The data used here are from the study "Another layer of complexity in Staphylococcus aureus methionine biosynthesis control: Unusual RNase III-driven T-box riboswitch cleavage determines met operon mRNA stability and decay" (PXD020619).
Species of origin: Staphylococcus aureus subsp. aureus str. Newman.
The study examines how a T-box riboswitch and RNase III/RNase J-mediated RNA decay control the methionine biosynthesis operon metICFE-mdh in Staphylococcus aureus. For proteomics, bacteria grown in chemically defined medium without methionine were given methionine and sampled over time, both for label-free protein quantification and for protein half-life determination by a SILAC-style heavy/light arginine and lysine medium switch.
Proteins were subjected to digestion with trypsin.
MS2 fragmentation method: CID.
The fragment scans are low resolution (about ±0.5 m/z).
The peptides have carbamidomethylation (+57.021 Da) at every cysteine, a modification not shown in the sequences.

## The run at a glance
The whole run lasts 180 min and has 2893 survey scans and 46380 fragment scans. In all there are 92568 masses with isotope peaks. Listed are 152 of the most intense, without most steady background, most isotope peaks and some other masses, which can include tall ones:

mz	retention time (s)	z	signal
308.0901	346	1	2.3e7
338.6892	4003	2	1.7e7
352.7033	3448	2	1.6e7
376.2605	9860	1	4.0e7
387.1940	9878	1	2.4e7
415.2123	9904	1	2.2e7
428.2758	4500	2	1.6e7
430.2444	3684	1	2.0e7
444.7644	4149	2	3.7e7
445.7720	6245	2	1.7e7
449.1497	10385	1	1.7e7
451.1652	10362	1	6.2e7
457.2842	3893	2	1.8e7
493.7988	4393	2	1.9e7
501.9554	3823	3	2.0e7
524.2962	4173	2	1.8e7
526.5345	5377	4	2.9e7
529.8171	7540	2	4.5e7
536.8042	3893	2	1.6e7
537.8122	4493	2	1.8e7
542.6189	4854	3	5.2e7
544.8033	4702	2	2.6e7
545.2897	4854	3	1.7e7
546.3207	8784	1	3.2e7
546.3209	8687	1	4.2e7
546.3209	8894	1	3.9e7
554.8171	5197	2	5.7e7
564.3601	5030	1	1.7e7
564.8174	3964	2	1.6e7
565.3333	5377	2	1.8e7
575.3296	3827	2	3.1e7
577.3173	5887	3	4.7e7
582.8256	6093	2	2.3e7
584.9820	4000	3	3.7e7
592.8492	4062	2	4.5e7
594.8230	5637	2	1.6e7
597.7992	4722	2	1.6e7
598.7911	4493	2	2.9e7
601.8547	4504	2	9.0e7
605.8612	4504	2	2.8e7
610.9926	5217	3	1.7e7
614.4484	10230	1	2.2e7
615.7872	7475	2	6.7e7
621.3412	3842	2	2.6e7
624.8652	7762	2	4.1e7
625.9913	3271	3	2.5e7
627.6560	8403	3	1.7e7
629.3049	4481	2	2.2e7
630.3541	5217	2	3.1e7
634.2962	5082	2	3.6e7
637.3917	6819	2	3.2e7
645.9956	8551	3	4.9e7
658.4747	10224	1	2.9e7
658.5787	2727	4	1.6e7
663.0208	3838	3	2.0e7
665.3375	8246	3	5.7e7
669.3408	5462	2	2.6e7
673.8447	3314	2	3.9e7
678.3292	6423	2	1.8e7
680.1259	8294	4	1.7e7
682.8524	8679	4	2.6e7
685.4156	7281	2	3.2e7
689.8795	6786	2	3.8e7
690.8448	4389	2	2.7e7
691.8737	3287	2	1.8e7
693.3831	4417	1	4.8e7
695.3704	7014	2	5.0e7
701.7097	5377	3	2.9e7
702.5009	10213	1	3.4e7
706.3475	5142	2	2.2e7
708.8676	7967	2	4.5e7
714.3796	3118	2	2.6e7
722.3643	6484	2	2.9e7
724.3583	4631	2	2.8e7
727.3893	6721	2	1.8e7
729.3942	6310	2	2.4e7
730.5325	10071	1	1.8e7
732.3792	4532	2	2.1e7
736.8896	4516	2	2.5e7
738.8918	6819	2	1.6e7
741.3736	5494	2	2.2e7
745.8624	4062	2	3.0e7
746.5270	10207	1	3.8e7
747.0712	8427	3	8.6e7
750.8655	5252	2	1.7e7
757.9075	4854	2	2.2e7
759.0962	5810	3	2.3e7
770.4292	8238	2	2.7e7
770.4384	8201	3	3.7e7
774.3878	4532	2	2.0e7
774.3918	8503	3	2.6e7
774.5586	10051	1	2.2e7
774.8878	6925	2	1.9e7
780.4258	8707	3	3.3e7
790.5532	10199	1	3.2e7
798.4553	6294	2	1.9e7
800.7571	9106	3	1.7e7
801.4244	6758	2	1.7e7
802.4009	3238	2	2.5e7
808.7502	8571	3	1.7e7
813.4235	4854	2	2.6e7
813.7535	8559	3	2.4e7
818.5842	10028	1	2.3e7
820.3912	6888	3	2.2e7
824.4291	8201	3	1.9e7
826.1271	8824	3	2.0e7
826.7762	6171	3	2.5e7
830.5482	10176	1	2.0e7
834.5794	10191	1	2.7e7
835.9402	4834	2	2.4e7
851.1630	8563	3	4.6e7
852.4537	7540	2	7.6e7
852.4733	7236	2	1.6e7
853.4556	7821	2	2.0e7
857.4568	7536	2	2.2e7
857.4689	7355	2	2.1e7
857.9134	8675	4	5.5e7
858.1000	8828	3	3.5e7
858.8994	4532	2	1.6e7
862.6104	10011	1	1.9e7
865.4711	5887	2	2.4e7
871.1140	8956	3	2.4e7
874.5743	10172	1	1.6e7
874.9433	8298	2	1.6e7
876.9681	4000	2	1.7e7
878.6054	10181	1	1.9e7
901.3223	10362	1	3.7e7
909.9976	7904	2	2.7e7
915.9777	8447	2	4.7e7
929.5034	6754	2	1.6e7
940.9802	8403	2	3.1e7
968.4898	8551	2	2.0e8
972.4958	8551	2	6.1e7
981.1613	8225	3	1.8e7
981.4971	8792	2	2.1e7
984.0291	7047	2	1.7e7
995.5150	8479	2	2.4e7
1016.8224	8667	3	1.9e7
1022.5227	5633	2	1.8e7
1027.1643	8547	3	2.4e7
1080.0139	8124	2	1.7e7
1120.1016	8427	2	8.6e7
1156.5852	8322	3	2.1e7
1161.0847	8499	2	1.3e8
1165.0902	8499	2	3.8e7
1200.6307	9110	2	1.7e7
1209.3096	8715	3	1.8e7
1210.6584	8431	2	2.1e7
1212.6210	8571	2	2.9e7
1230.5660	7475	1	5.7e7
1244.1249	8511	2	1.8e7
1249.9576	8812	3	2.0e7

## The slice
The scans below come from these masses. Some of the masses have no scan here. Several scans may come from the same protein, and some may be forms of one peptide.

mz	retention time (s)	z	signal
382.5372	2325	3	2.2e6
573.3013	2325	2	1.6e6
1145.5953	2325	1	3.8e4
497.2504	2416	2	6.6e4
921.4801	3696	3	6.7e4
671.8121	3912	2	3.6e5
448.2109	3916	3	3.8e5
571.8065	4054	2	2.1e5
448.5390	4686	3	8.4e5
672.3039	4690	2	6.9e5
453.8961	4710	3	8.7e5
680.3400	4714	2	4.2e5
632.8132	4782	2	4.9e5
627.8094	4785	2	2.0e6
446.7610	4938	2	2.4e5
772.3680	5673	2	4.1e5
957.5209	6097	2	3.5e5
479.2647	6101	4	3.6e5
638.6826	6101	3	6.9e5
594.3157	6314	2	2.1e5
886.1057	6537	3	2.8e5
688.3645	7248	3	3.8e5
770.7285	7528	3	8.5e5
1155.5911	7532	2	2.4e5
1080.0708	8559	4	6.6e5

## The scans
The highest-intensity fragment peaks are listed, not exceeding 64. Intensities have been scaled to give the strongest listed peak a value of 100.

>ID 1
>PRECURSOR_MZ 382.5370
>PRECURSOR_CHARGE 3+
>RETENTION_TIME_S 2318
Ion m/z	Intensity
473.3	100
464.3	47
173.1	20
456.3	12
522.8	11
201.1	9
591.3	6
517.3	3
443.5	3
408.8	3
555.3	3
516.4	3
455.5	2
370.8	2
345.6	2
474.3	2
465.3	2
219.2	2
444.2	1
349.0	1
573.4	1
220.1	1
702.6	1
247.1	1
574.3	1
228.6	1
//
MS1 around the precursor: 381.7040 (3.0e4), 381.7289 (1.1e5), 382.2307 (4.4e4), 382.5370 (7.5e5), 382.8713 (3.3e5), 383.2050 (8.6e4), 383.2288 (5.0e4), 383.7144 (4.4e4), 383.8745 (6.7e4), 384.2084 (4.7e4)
Proposed peptide: TVENFVTHAK
Match probability: 0.99
Lower-ranked matches: none close
Source protein: Putative peptidyl-prolyl cis-trans isomerase (SAV0954, Q99VD4)
Marked peaks:
| m/z | ion |
|---|---|
| 173.1 | a2+ |
| 201.1 | b2+ |
| 408.8 | y7++ |
| 456.3 | y4+ |
| 464.3 | y8-H2O++ or b8++ |
| 473.3 | y8++ |
| 522.8 | y9++ |
| 555.3 | y5+ |
| 591.3 | b5+ |

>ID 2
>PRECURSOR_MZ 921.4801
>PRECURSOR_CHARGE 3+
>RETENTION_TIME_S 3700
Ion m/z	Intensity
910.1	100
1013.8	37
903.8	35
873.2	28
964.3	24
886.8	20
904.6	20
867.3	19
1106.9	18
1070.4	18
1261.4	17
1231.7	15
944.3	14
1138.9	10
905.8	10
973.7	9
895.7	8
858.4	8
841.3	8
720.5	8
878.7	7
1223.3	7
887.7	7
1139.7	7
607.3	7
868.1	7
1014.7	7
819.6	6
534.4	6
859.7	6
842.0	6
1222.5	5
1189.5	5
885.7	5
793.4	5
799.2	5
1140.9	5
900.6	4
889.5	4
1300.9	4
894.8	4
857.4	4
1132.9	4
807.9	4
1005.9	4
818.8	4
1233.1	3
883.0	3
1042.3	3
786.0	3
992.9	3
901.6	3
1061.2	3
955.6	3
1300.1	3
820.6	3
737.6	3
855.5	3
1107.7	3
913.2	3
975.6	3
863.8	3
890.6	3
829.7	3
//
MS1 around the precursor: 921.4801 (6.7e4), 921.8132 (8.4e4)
Proposed peptide: QLGSTHIVVGRPITQSDNPVESYHK
Match probability: 0.99
Lower-ranked matches: none close
Source protein: Orotidine 5'-phosphate decarboxylase (pyrF, A6QGA5)
Marked peaks:
| m/z | ion |
|---|---|
| 534.4 | y4+ |
| 607.3 | b6-NH3+ |
| 807.9 | y14++ |
| 895.7 | b17++ |
| 964.3 | y17++ |
| 973.7 | y8+ |
| 1013.8 | y18++ |
| 1070.4 | y19++ or y9-H2O+ |
| 1138.9 | y20++ |
| 1261.4 | y23++ |

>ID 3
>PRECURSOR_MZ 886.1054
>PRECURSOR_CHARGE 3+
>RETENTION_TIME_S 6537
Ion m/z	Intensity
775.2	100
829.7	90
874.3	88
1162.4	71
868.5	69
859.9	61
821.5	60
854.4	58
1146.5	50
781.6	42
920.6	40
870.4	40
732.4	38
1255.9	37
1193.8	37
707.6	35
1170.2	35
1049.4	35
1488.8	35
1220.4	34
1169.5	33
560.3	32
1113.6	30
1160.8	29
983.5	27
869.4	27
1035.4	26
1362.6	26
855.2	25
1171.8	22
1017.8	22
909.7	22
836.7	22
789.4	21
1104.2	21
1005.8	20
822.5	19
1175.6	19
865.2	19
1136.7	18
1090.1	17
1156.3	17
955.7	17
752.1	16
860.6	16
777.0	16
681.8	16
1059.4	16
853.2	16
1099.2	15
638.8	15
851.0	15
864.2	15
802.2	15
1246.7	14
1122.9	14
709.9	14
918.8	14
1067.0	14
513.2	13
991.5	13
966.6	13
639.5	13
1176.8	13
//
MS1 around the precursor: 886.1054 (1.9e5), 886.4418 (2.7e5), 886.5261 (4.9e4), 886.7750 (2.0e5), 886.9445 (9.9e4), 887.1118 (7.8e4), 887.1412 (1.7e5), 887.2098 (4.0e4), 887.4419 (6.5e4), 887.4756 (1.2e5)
Proposed peptide: KSDEPIALTYDETGTDVNFGALTAK
Match probability: 0.99
Lower-ranked matches: none close
Source protein: Probable malate:quinone oxidoreductase 1 (mqo1, P65421)
Marked peaks:
| m/z | ion |
|---|---|
| 560.3 | y6+ |
| 681.8 | b12++ |
| 707.6 | y7+ |
| 732.4 | b13++ |
| 752.1 | b14-H2O++ |
| 821.5 | y8+ |
| 822.5 | y8+ 13C |
| 854.4 | b8+ |
| 855.2 | b8+ 13C |
| 909.7 | b17-H2O++ |
| 918.8 | b17++ |
| 920.6 | y9+ |
| 955.7 | b9+ |
| 966.6 | b18-H2O++ |
| 1035.4 | y10+ |
| 1049.4 | b19++ |
| 1099.2 | y21++ |
| 1104.2 | b21-H2O++ |
| 1136.7 | y11+ |
| 1160.8 | b22-H2O++ |
| 1169.5 | b22++ |
| 1193.8 | y12+ |
| 1220.4 | b23++ |
| 1246.7 | b24-H2O++ |
| 1255.9 | b24++ |
| 1362.6 | b12+ |

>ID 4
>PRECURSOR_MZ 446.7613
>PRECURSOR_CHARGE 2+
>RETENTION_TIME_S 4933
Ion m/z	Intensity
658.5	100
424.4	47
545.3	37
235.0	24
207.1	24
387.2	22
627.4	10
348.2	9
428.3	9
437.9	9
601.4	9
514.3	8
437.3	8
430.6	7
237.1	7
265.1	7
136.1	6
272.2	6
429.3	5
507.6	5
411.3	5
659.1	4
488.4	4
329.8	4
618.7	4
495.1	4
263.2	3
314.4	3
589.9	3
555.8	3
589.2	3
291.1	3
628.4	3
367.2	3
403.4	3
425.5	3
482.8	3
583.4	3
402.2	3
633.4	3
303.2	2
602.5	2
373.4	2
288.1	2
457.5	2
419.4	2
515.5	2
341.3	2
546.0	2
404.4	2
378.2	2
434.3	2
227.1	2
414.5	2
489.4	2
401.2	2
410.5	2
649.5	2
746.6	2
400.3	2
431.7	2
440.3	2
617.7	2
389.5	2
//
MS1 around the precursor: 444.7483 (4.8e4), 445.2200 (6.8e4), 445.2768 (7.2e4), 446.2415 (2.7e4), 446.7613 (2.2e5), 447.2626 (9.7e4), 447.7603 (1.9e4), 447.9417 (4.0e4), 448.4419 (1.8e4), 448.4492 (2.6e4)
Proposed peptide: AYIGDILK
Match probability: 0.99
Lower-ranked matches: none close
Source protein: NAD dependent epimerase/dehydratase family protein (NWMN_2341, A0A0H3KIN8)
Marked peaks:
| m/z | ion |
|---|---|
| 136.1 | Imm-Y |
| 207.1 | a2+ |
| 235.0 | b2+ |
| 348.2 | b3+ |
| 373.4 | y3+ |
| 387.2 | b4-H2O+ |
| 437.9 | prec-H2O++ |
| 488.4 | y4+ |
| 489.4 | y4+ 13C |
| 545.3 | y5+ |
| 633.4 | b6+ |
| 658.5 | y6+ |

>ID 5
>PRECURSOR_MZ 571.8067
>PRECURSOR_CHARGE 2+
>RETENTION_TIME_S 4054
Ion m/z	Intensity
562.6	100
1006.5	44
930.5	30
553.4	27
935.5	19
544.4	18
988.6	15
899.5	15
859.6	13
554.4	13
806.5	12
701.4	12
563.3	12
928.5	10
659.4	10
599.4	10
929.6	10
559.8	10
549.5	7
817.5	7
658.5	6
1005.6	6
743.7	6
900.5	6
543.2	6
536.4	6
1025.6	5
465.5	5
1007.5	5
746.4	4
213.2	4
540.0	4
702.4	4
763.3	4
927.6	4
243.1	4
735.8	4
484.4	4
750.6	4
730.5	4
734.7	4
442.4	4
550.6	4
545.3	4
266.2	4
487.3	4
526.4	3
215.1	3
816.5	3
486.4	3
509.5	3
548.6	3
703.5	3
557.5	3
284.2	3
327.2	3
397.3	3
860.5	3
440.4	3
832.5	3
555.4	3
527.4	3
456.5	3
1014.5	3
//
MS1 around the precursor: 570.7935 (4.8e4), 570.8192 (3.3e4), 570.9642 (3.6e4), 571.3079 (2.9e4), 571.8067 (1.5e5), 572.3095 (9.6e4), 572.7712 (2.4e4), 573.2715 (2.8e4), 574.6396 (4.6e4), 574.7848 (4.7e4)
Proposed peptide: K[Label:13C(6)15N(2)]AEFDFIEK[Label:13C(6)15N(2)]
Match probability: 0.99
Lower-ranked matches: none close
Source protein: GMP reductase (guaC, A6QGN9)
Marked peaks:
| m/z | ion |
|---|---|
| 266.2 | y2-H2O+ |
| 284.2 | y2+ |
| 397.3 | y3+ |
| 484.4 | b4+ |
| 526.4 | y4-H2O+ |
| 544.4 | y4+ |
| 545.3 | y4+ 13C |
| 562.6 | prec-H2O++ |
| 599.4 | b5+ |
| 659.4 | y5+ |
| 746.4 | b6+ |
| 806.5 | y6+ |
| 859.6 | b7+ |
| 860.5 | b7+ 13C |
| 935.5 | y7+ |
| 988.6 | b8+ |
| 1006.5 | y8+ |
| 1007.5 | y8+ 13C |

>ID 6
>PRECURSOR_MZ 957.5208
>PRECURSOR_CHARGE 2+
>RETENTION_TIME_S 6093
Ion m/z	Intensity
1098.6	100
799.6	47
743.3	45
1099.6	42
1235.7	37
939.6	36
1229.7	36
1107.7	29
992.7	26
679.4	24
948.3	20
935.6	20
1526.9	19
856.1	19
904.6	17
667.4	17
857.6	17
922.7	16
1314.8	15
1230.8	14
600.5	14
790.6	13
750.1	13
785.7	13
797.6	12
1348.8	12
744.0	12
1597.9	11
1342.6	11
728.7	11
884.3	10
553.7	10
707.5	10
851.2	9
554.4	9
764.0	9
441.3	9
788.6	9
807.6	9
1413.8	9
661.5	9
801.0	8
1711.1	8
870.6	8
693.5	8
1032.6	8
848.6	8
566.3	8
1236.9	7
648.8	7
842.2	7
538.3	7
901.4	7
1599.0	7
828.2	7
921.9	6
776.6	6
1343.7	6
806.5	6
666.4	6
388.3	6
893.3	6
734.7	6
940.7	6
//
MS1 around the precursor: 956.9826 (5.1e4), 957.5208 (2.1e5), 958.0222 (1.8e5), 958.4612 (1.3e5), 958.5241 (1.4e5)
Proposed peptide: TVLDHLKDGGYDVIAIGK
Match probability: 0.99
Lower-ranked matches: none close
Source protein: Phosphopentomutase (deoB, A6QDC3)
Marked peaks:
| m/z | ion |
|---|---|
| 388.3 | y4+ |
| 538.3 | a5+ |
| 554.4 | y11++ |
| 566.3 | b5+ |
| 600.5 | y6+ |
| 661.5 | b6-H2O+ |
| 679.4 | b6+ |
| 707.5 | b13++ |
| 734.7 | y14-H2O++ |
| 743.3 | y14++ |
| 764.0 | b14++ |
| 790.6 | b7-NH3+ or b15-H2O++ |
| 799.6 | b15++ |
| 801.0 | y15++ |
| 807.6 | b7+ |
| 848.6 | y16-H2O++ |
| 856.1 | b16++ |
| 857.6 | y16++ |
| 904.6 | b8-H2O+ |
| 922.7 | b8+ |
| 935.6 | y9+ |
| 992.7 | y10+ |
| 1107.7 | y11+ |
| 1235.7 | y12+ |
| 1236.9 | y12+ 13C |
| 1314.8 | b12+ |
| 1348.8 | y13+ |
| 1413.8 | b13+ |
| 1526.9 | b14+ |
| 1597.9 | b15+ |
| 1599.0 | b15+ 13C |
| 1711.1 | b16+ |

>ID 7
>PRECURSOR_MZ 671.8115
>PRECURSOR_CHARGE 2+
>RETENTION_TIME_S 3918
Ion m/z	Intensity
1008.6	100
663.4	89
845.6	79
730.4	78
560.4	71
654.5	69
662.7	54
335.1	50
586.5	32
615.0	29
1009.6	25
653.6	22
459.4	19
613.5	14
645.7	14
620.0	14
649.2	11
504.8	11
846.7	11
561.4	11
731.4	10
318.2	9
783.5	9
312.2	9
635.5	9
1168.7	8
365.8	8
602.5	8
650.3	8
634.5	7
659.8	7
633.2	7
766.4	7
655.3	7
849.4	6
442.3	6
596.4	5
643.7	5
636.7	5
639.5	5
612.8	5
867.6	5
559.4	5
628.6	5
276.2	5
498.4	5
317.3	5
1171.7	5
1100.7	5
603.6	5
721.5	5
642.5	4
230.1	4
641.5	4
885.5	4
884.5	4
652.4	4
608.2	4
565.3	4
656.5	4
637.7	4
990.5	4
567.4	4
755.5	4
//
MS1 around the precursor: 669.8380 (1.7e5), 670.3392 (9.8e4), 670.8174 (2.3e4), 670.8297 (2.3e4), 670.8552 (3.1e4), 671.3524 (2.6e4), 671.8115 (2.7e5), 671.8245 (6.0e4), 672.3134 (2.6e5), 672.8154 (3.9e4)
Proposed peptide: NGYYDGITFHR
Match probability: 0.99
Lower-ranked matches: none close
Source protein: Putative peptidyl-prolyl cis-trans isomerase (SAV0954, Q99VD4)
Marked peaks:
| m/z | ion |
|---|---|
| 312.2 | y2+ |
| 317.3 | b3-H2O+ |
| 318.2 | b3-NH3+ |
| 335.1 | b3+ |
| 365.8 | y6++ |
| 442.3 | y3-NH3+ |
| 459.4 | y3+ |
| 498.4 | b4+ |
| 504.8 | y8++ |
| 560.4 | y4+ |
| 561.4 | y4+ 13C |
| 586.5 | y9++ |
| 596.4 | b5-NH3+ |
| 613.5 | b5+ |
| 615.0 | y10++ |
| 652.4 | b6-H2O+ |
| 662.7 | prec-H2O++ |
| 730.4 | y6+ |
| 731.4 | y6+ 13C |
| 755.5 | a7+ |
| 766.4 | b7-NH3+ |
| 783.5 | b7+ |
| 845.6 | y7+ |
| 846.7 | y7+ 13C |
| 867.6 | b8-NH3+ |
| 884.5 | b8+ |
| 990.5 | y8-H2O+ |
| 1008.6 | y8+ |
| 1009.6 | y8+ 13C |
| 1168.7 | b10+ |
| 1171.7 | y9+ |

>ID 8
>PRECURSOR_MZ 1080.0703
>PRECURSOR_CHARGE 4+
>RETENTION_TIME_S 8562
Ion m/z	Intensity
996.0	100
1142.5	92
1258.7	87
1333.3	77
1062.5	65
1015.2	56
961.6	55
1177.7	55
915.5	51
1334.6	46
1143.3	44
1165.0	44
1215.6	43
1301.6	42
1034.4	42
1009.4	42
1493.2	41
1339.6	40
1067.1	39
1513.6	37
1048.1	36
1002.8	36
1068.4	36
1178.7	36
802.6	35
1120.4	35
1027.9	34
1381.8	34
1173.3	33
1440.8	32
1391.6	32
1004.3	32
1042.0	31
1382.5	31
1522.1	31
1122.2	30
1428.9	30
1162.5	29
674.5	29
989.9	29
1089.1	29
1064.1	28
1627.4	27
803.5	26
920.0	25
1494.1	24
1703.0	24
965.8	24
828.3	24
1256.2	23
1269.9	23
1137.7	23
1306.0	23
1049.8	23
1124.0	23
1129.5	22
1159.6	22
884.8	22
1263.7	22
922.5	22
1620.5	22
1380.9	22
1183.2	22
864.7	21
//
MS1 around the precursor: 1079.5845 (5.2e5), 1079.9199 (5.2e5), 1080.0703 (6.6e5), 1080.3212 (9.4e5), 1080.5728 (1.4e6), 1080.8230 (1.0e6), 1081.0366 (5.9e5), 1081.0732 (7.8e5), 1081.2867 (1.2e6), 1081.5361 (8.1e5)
Proposed peptide: YGLSNIVVHAPYIINIANTTKPETFNLGVDFLQQEIER
Match probability: 0.90
Lower-ranked matches: none close
Source protein: Probable endonuclease 4 (nfo, A6QHA0)
Marked peaks:
| m/z | ion |
|---|---|
| 674.5 | y5+ |
| 802.6 | y6+ |
| 828.3 | b15++ |
| 884.8 | b16++ |
| 915.5 | y7+ |
| 920.0 | b17++ or b25+++ |
| 1027.9 | b19++ |
| 1062.5 | y8+ |
| 1142.5 | b21++ |
| 1159.6 | y9-H2O+ |
| 1177.7 | y9+ |
| 1178.7 | y9+ 13C |
| 1183.2 | y20++ |
| 1215.6 | b33+++ |
| 1306.0 | b24++ |
| 1428.9 | y12-H2O+ |
| 1493.2 | b27++ |

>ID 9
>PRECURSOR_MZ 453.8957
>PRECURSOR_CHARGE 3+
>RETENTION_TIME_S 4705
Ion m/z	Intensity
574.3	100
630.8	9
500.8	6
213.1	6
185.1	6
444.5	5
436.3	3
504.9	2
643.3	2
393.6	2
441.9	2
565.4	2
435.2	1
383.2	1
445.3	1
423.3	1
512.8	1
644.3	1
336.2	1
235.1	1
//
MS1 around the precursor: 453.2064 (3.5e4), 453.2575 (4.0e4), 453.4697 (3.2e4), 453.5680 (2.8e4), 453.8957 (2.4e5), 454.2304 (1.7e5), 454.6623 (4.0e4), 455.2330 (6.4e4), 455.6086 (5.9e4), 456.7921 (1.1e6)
Proposed peptide: VLFVDDHEMVR
Match probability: 0.99
Lower-ranked matches: none close
Source protein: Response regulator protein VraR (vraR, Q7A2Q1)
Marked peaks:
| m/z | ion |
|---|---|
| 185.1 | a2+ |
| 213.1 | b2+ |
| 500.8 | y8++ |
| 574.3 | b5+ or y9++ |
| 630.8 | y10++ |

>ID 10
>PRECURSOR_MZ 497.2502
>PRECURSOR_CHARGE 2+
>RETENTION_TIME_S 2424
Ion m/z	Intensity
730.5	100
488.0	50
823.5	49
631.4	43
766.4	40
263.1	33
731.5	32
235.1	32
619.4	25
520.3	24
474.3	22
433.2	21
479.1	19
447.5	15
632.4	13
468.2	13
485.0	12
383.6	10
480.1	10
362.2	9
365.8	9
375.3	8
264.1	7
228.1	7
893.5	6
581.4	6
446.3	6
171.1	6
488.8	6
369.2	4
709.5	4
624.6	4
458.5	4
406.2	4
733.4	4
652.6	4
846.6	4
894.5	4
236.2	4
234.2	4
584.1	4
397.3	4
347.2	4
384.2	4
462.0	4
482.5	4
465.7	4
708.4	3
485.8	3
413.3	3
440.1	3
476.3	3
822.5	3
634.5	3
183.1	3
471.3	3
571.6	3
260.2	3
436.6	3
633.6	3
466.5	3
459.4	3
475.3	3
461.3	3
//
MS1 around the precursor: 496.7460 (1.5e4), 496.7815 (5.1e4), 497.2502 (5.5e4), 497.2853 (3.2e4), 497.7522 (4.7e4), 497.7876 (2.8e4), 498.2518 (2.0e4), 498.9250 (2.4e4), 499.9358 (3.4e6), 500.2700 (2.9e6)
Proposed peptide: GAVFVNCAR
Match probability: 0.98
Lower-ranked matches: none close
Source protein: D-lactate dehydrogenase (NWMN_2459, A0A0H3KAJ0)
Marked peaks:
| m/z | ion |
|---|---|
| 347.2 | a4+ |
| 375.3 | b4+ |
| 383.6 | y6++ |
| 406.2 | y3+ |
| 433.2 | y7++ |
| 446.3 | a5+ |
| 474.3 | b5+ |
| 475.3 | b5+ 13C |
| 488.0 | prec-H2O++ |
| 520.3 | y4+ |
| 619.4 | y5+ |
| 766.4 | y6+ |

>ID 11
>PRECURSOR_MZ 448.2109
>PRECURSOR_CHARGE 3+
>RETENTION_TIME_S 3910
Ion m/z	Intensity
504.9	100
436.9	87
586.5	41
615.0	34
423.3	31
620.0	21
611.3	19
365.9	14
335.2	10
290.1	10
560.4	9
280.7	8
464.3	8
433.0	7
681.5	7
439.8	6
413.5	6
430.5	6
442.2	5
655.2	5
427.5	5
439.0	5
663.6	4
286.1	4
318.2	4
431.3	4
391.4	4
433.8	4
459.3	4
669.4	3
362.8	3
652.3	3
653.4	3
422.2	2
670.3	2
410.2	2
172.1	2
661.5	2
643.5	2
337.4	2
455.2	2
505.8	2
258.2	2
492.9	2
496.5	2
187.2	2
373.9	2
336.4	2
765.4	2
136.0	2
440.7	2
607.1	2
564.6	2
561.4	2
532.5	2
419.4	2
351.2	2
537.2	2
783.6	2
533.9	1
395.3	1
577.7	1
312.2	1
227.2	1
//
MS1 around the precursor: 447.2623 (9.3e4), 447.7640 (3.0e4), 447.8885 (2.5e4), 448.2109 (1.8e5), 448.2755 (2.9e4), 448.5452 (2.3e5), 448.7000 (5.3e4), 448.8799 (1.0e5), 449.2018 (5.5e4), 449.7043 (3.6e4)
The same neutral mass as scan 7, at another charge and at about the same time. Shared peaks include scan 7's b3+, y3+, y4+, y6++, y8++, y9++ and y10++.
Proposed peptide: NGYYDGITFHR
Match probability: 0.99
Lower-ranked matches: none close
Source protein: Putative peptidyl-prolyl cis-trans isomerase (SAV0954, Q99VD4)
Marked peaks:
| m/z | ion |
|---|---|
| 172.1 | b2+ |
| 280.7 | y4++ |
| 335.2 | b3+ |
| 365.9 | y6++ |
| 423.3 | y7++ |
| 459.3 | y3+ |
| 504.9 | y8++ |
| 560.4 | y4+ |
| 561.4 | y4+ 13C |
| 586.5 | y9++ |
| 615.0 | y10++ |

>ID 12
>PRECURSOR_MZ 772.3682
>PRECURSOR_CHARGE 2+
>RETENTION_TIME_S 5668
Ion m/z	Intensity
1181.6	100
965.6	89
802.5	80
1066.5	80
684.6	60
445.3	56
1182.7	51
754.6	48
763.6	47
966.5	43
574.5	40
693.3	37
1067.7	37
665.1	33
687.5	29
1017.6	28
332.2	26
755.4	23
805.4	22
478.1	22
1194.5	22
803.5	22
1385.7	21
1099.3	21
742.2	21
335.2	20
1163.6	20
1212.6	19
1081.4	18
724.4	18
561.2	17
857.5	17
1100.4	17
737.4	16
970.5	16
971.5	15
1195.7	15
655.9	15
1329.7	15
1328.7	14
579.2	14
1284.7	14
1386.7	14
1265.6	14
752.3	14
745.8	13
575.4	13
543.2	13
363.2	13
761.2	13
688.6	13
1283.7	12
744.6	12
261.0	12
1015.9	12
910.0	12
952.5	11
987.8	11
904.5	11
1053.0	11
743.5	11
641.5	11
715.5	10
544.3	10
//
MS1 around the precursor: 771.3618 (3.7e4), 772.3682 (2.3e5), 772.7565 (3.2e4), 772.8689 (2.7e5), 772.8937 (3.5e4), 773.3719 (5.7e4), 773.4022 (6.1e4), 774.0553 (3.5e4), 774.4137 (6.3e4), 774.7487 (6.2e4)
Proposed peptide: SAGFDTYDLELANK
Match probability: 0.99
Lower-ranked matches: none close
Source protein: D-lactate dehydrogenase (NWMN_2459, A0A0H3KAJ0)
Marked peaks:
| m/z | ion |
|---|---|
| 261.0 | y2+ |
| 332.2 | y3+ |
| 335.2 | a4+ |
| 363.2 | b4+ |
| 445.3 | y4+ |
| 478.1 | b5+ |
| 561.2 | b6-H2O+ |
| 574.5 | y5+ |
| 575.4 | y5+ 13C |
| 579.2 | b6+ |
| 665.1 | y11++ |
| 687.5 | y6+ |
| 688.6 | y6+ 13C |
| 693.3 | y12++ |
| 724.4 | b7-H2O+ |
| 742.2 | b7+ |
| 763.6 | prec-H2O++ |
| 802.5 | y7+ |
| 803.5 | y7+ 13C |
| 857.5 | b8+ |
| 952.5 | b9-H2O+ |
| 965.6 | y8+ |
| 966.5 | y8+ 13C |
| 970.5 | b9+ |
| 1066.5 | y9+ |
| 1067.7 | y9+ 13C |
| 1081.4 | b10-H2O+ |
| 1099.3 | b10+ |
| 1100.4 | b10+ 13C |
| 1163.6 | y10-H2O+ |
| 1181.6 | y10+ |
| 1182.7 | y10+ 13C |
| 1194.5 | b11-H2O+ |
| 1195.7 | b11-H2O+ 13C |
| 1212.6 | b11+ |
| 1265.6 | b12-H2O+ |
| 1283.7 | b12+ |
| 1328.7 | y11+ |
| 1329.7 | y11+ 13C |
| 1385.7 | y12+ |
| 1386.7 | y12+ 13C |

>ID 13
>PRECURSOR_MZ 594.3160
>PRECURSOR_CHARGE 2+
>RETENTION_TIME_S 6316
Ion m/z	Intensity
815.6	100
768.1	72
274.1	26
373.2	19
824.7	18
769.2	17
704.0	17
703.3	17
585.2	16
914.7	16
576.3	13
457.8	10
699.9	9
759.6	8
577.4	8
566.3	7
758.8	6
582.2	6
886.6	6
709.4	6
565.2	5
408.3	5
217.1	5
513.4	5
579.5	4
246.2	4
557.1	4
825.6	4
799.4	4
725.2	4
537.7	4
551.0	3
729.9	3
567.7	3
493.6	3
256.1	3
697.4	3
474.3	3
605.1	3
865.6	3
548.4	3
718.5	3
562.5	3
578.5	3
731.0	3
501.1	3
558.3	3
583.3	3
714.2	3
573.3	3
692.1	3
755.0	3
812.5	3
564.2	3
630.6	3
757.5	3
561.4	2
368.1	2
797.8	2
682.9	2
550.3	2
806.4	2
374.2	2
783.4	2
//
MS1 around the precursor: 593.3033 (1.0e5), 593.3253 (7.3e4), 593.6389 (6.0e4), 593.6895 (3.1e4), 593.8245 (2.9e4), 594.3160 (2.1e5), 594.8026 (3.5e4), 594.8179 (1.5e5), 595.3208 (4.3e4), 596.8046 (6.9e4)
Proposed peptide: SWVPLMIEGR
Match probability: 0.99
Lower-ranked matches: none close
Source protein: Probable malate:quinone oxidoreductase 1 (mqo1, P65421)
Marked peaks:
| m/z | ion |
|---|---|
| 246.2 | a2+ |
| 256.1 | b2-H2O+ |
| 274.1 | b2+ |
| 373.2 | b3+ |
| 374.2 | b3+ 13C |
| 457.8 | y8++ |
| 474.3 | y4+ |
| 585.2 | prec-H2O++ |
| 718.5 | y6+ |
| 815.6 | y7+ |
| 914.7 | y8+ |

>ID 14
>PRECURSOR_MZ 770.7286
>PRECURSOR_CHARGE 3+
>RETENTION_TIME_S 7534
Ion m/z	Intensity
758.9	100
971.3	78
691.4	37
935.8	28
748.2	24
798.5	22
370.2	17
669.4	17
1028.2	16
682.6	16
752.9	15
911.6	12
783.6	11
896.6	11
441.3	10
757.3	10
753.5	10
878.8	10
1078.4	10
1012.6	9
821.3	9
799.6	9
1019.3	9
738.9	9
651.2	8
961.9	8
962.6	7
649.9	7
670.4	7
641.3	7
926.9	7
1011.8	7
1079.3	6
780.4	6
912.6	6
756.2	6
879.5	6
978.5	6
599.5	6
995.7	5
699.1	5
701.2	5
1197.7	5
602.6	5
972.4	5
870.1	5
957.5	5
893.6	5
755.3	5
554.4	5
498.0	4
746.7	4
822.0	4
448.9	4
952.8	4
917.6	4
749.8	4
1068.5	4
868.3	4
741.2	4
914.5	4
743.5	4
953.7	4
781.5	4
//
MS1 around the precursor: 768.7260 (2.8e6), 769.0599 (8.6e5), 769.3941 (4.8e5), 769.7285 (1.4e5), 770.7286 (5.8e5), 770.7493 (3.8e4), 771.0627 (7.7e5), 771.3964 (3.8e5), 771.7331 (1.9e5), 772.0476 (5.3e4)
Proposed peptide: HTVFGQIIDGETTLEDIANTK[Label:13C(6)15N(2)]
Match probability: 0.99
Lower-ranked matches: none close
Source protein: Putative peptidyl-prolyl cis-trans isomerase (SAV0954, Q99VD4)
Marked peaks:
| m/z | ion |
|---|---|
| 370.2 | y3+ |
| 441.3 | y4+ |
| 448.9 | b8++ |
| 554.4 | y5+ |
| 599.5 | b11++ |
| 669.4 | y6+ |
| 691.4 | b13-H2O++ |
| 748.2 | b14-H2O++ |
| 757.3 | b14++ |
| 783.6 | b7+ |
| 798.5 | y7+ |
| 799.6 | y7+ 13C |
| 821.3 | y15++ or b15++ |
| 893.6 | y8-H2O+ |
| 896.6 | b8+ |
| 911.6 | y8+ |
| 912.6 | y8+ 13C |
| 935.8 | b17++ |
| 971.3 | b18++ |
| 1012.6 | y9+ |
| 1019.3 | b19-H2O++ |
| 1068.5 | b10+ |
| 1197.7 | b11+ |

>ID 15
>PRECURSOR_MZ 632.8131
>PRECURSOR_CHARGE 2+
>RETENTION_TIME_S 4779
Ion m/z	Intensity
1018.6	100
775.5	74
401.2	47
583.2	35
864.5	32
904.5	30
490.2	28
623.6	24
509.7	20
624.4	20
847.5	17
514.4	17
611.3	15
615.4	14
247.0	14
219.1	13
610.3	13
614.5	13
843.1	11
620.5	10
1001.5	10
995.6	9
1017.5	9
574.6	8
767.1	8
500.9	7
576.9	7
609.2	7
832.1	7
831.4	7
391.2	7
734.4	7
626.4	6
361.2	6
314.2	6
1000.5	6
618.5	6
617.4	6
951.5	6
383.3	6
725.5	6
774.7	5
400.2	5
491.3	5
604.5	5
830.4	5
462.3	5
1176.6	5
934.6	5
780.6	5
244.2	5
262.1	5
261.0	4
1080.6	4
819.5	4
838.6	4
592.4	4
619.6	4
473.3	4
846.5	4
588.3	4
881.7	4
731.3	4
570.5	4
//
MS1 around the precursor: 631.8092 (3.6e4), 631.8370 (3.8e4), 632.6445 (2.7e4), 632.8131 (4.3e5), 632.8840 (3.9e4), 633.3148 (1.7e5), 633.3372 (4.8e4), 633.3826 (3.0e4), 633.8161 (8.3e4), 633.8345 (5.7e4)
Proposed peptide: VFNEFNISER[Label:13C(6)15N(4)]
Match probability: 0.99
Lower-ranked matches: none close
Source protein: HTH-type transcriptional regulator SarZ (sarZ, Q99RP3)
Marked peaks:
| m/z | ion |
|---|---|
| 219.1 | a2+ |
| 247.0 | b2+ |
| 314.2 | y2+ |
| 361.2 | b3+ |
| 383.3 | y3-H2O+ |
| 401.2 | y3+ |
| 462.3 | a4+ |
| 473.3 | b4-NH3+ |
| 490.2 | b4+ |
| 491.3 | b4+ 13C |
| 509.7 | y8++ |
| 514.4 | y4+ |
| 583.2 | y9++ |
| 610.3 | y5-H2O+ |
| 611.3 | y5-NH3+ |
| 623.6 | prec-H2O++ |
| 734.4 | b6-NH3+ |
| 775.5 | y6+ |
| 846.5 | b7-H2O+ |
| 847.5 | b7-NH3+ |
| 864.5 | b7+ |
| 904.5 | y7+ |
| 934.6 | b8-NH3+ |
| 951.5 | b8+ |
| 1000.5 | y8-H2O+ |
| 1001.5 | y8-NH3+ |
| 1018.6 | y8+ |
| 1080.6 | b9+ |

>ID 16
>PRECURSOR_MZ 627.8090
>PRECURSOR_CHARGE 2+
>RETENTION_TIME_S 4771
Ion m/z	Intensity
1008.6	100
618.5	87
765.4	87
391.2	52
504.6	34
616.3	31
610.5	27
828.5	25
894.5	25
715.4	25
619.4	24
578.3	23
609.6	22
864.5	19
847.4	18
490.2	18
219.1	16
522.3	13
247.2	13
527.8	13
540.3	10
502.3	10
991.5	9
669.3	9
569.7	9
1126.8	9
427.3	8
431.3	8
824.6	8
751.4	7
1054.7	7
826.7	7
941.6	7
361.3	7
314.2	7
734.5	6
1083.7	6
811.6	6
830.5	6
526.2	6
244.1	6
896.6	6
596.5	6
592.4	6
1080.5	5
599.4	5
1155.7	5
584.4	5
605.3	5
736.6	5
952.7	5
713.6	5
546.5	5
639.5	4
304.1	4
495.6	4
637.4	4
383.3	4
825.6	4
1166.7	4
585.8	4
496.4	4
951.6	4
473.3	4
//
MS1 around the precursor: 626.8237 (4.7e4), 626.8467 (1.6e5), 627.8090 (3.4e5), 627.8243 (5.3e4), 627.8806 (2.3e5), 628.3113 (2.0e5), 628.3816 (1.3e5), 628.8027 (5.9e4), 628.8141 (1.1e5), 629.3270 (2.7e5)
Compared with scan 15, the neutral mass is about 10.01 Da lighter. Recurring here: that scan's b2+, b3+, b4+, b7+, b8+ and b9+. Shifted by that mass: scan 15's y2+ to 304.1, y3+ to 391.2, y6+ to 765.4, y7+ to 894.5, y8+ to 1008.6.
Proposed peptide: VFNEFNISER
Match probability: 0.99
Lower-ranked matches: none close
Source protein: HTH-type transcriptional regulator SarZ (sarZ, Q99RP3)
Marked peaks:
| m/z | ion |
|---|---|
| 219.1 | a2+ |
| 247.2 | b2+ |
| 304.1 | y2+ |
| 361.3 | b3+ |
| 383.3 | y6++ |
| 391.2 | y3+ |
| 473.3 | b4-NH3+ |
| 490.2 | b4+ |
| 504.6 | y8++ or y4+ |
| 578.3 | y9++ |
| 637.4 | b5+ |
| 734.5 | b6-NH3+ |
| 751.4 | b6+ |
| 765.4 | y6+ |
| 847.4 | b7-NH3+ |
| 864.5 | b7+ |
| 894.5 | y7+ |
| 951.6 | b8+ |
| 991.5 | y8-NH3+ |
| 1008.6 | y8+ |
| 1080.5 | b9+ |
| 1155.7 | y9+ |

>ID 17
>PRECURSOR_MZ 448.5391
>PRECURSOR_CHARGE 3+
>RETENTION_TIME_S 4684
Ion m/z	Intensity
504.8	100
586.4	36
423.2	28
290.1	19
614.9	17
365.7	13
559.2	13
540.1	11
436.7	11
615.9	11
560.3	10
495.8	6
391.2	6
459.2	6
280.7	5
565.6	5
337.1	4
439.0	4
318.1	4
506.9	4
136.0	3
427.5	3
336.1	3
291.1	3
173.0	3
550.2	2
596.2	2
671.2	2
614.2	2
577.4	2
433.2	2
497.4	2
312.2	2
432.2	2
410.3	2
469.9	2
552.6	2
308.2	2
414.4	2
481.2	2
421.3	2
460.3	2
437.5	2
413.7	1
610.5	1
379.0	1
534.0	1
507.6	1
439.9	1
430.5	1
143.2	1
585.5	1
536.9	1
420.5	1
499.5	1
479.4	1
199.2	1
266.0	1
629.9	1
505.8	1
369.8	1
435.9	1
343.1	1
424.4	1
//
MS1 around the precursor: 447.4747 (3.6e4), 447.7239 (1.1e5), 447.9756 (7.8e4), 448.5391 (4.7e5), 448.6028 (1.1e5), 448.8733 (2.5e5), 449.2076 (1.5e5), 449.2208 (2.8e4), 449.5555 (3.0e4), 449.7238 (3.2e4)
Against scan 11, this peptide measures about 0.98 Da heavier. Recurring here: scan 11's y3+, y4++, y6++, y7++, y8++, y9++ and y10++.
Proposed peptide: N[Deamidated]GYYDGITFHR
Match probability: 0.99
Lower-ranked matches: none close
Source protein: Putative peptidyl-prolyl cis-trans isomerase (SAV0954, Q99VD4)
Marked peaks:
| m/z | ion |
|---|---|
| 136.0 | Imm-Y |
| 173.0 | b2+ |
| 280.7 | y4++ |
| 312.2 | y2+ |
| 318.1 | b3-H2O+ |
| 365.7 | y6++ |
| 423.2 | y7++ |
| 459.2 | y3+ |
| 460.3 | y3+ 13C |
| 504.8 | y8++ |
| 586.4 | y9++ |
| 596.2 | b5-H2O+ |
| 614.2 | b5+ |
| 614.9 | y10++ |
| 671.2 | b6+ |

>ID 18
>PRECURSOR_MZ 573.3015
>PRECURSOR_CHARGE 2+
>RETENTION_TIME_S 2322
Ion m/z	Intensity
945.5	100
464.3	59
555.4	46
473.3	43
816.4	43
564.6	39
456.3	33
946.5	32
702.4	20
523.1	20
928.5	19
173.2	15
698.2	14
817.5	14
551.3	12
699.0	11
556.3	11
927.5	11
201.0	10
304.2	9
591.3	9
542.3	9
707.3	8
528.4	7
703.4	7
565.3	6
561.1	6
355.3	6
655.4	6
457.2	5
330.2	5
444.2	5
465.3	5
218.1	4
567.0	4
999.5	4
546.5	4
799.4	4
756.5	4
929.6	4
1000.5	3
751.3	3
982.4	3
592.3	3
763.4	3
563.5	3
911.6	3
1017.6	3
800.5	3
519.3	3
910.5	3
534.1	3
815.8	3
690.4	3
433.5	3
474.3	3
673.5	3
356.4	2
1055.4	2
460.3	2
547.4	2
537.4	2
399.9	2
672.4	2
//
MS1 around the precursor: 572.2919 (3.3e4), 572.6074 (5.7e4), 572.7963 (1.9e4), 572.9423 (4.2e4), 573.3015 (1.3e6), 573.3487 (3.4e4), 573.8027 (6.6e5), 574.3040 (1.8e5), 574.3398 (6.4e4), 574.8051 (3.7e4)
The same neutral mass as scan 1, at another charge and at about the same time. Recurring here: that scan's b2+, b5+, y4+, y5+, y8++ and y9++.
Proposed peptide: TVENFVTHAK
Match probability: 0.99
Lower-ranked matches: none close
Source protein: Putative peptidyl-prolyl cis-trans isomerase (SAV0954, Q99VD4)
Marked peaks:
| m/z | ion |
|---|---|
| 173.2 | a2+ |
| 201.0 | b2+ |
| 218.1 | y2+ |
| 330.2 | b3+ |
| 355.3 | y3+ |
| 444.2 | b4+ |
| 456.3 | y4+ |
| 457.2 | y4+ 13C |
| 473.3 | y8++ |
| 523.1 | y9++ |
| 537.4 | y5-H2O+ |
| 555.4 | y5+ |
| 556.3 | y5+ 13C |
| 564.6 | prec-H2O++ |
| 591.3 | b5+ |
| 592.3 | b5+ 13C |
| 672.4 | b6-H2O+ |
| 690.4 | b6+ |
| 702.4 | y6+ |
| 703.4 | y6+ 13C |
| 799.4 | y7-NH3+ |
| 816.4 | y7+ |
| 817.5 | y7+ 13C |
| 910.5 | b8-H2O+ |
| 927.5 | y8-H2O+ |
| 928.5 | b8+ |
| 929.6 | b8+ 13C |
| 945.5 | y8+ |
| 946.5 | y8+ 13C |
| 982.4 | b9-NH3+ |
| 999.5 | b9+ |

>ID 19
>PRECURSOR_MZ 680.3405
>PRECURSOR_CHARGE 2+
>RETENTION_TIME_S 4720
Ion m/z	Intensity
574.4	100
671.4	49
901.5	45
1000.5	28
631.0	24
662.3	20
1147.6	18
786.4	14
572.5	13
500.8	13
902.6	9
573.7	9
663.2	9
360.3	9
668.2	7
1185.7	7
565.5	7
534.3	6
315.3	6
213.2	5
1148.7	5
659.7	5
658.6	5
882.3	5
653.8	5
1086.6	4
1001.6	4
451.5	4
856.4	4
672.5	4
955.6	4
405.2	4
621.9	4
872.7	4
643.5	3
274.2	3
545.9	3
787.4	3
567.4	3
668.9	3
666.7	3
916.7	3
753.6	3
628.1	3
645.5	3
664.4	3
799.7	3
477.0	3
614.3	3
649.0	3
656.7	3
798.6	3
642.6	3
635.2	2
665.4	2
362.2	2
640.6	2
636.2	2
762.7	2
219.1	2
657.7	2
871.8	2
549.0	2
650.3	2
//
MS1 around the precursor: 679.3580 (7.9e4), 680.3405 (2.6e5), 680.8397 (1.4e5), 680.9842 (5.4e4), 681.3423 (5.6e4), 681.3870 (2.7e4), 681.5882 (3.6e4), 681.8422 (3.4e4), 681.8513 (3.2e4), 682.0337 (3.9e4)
Same neutral mass as scan 9, at another charge and at about the same time. Recurring here: that scan's b2+, y8++ and y10++.
Proposed peptide: VLFVDDHEMVR
Match probability: 0.99
Lower-ranked matches: none close
Source protein: Response regulator protein VraR (vraR, Q7A2Q1)
Marked peaks:
| m/z | ion |
|---|---|
| 213.2 | b2+ |
| 274.2 | y2+ |
| 360.3 | b3+ |
| 405.2 | y3+ |
| 500.8 | y8++ |
| 534.3 | y4+ |
| 574.4 | b5+ |
| 631.0 | y10++ |
| 786.4 | y6+ |
| 787.4 | y6+ 13C |
| 901.5 | y7+ |
| 902.6 | y7+ 13C |
| 955.6 | b8+ |
| 1000.5 | y8+ |
| 1001.6 | y8+ 13C |
| 1086.6 | b9+ |
| 1147.6 | y9+ |
| 1148.7 | y9+ 13C |
| 1185.7 | b10+ |

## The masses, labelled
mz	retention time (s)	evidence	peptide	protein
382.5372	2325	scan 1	TVENFVTHAK	SAV0954
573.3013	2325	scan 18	TVENFVTHAK	SAV0954
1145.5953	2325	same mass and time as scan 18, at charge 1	TVENFVTHAK	SAV0954
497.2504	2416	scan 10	GAVFVNCAR	D-lactate dehydrogenase (A0A0H3KAJ0)
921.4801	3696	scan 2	QLGSTHIVVGRPITQSDNPVESYHK	pyrF
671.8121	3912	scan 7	NGYYDGITFHR	SAV0954
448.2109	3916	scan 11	NGYYDGITFHR	SAV0954
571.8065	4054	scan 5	K[Label:13C(6)15N(2)]AEFDFIEK[Label:13C(6)15N(2)]	guaC
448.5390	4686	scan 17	N[Deamidated]GYYDGITFHR	SAV0954
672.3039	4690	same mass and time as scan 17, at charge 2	N[Deamidated]GYYDGITFHR	SAV0954
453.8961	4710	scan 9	VLFVDDHEMVR	vraR
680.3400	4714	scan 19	VLFVDDHEMVR	vraR
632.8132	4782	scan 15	VFNEFNISER[Label:13C(6)15N(4)]	sarZ
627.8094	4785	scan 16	VFNEFNISER	sarZ
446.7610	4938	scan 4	AYIGDILK	NAD dependent epimerase/dehydratase family protein (A0A0H3KIN8)
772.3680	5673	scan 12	SAGFDTYDLELANK	D-lactate dehydrogenase (A0A0H3KAJ0)
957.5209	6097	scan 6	TVLDHLKDGGYDVIAIGK	deoB
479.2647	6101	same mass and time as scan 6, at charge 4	TVLDHLKDGGYDVIAIGK	deoB
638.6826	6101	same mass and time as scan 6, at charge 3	TVLDHLKDGGYDVIAIGK	deoB
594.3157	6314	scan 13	SWVPLMIEGR	mqo1
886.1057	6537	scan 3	KSDEPIALTYDETGTDVNFGALTAK	mqo1
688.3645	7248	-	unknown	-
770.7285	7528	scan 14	HTVFGQIIDGETTLEDIANTK[Label:13C(6)15N(2)]	SAV0954
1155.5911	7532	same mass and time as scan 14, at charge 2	HTVFGQIIDGETTLEDIANTK[Label:13C(6)15N(2)]	SAV0954
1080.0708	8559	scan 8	YGLSNIVVHAPYIINIANTTKPETFNLGVDFLQQEIER	nfo

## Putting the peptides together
- Scans 1, 7, 11, 14, 17 and 18: 3 peptides of Putative peptidyl-prolyl cis-trans isomerase (SAV0954, Q99VD4). These scans cover residues 39-59 and 157-177 of its 197 residues.
- Scans 3 and 13: 2 peptides of Probable malate:quinone oxidoreductase 1 (mqo1, P65421). These scans cover residues 156-190 of its 492 residues.
- Scans 10 and 12: 2 peptides of D-lactate dehydrogenase (NWMN_2459, A0A0H3KAJ0). These scans cover residues 77-90 and 229-237 of its 332 residues.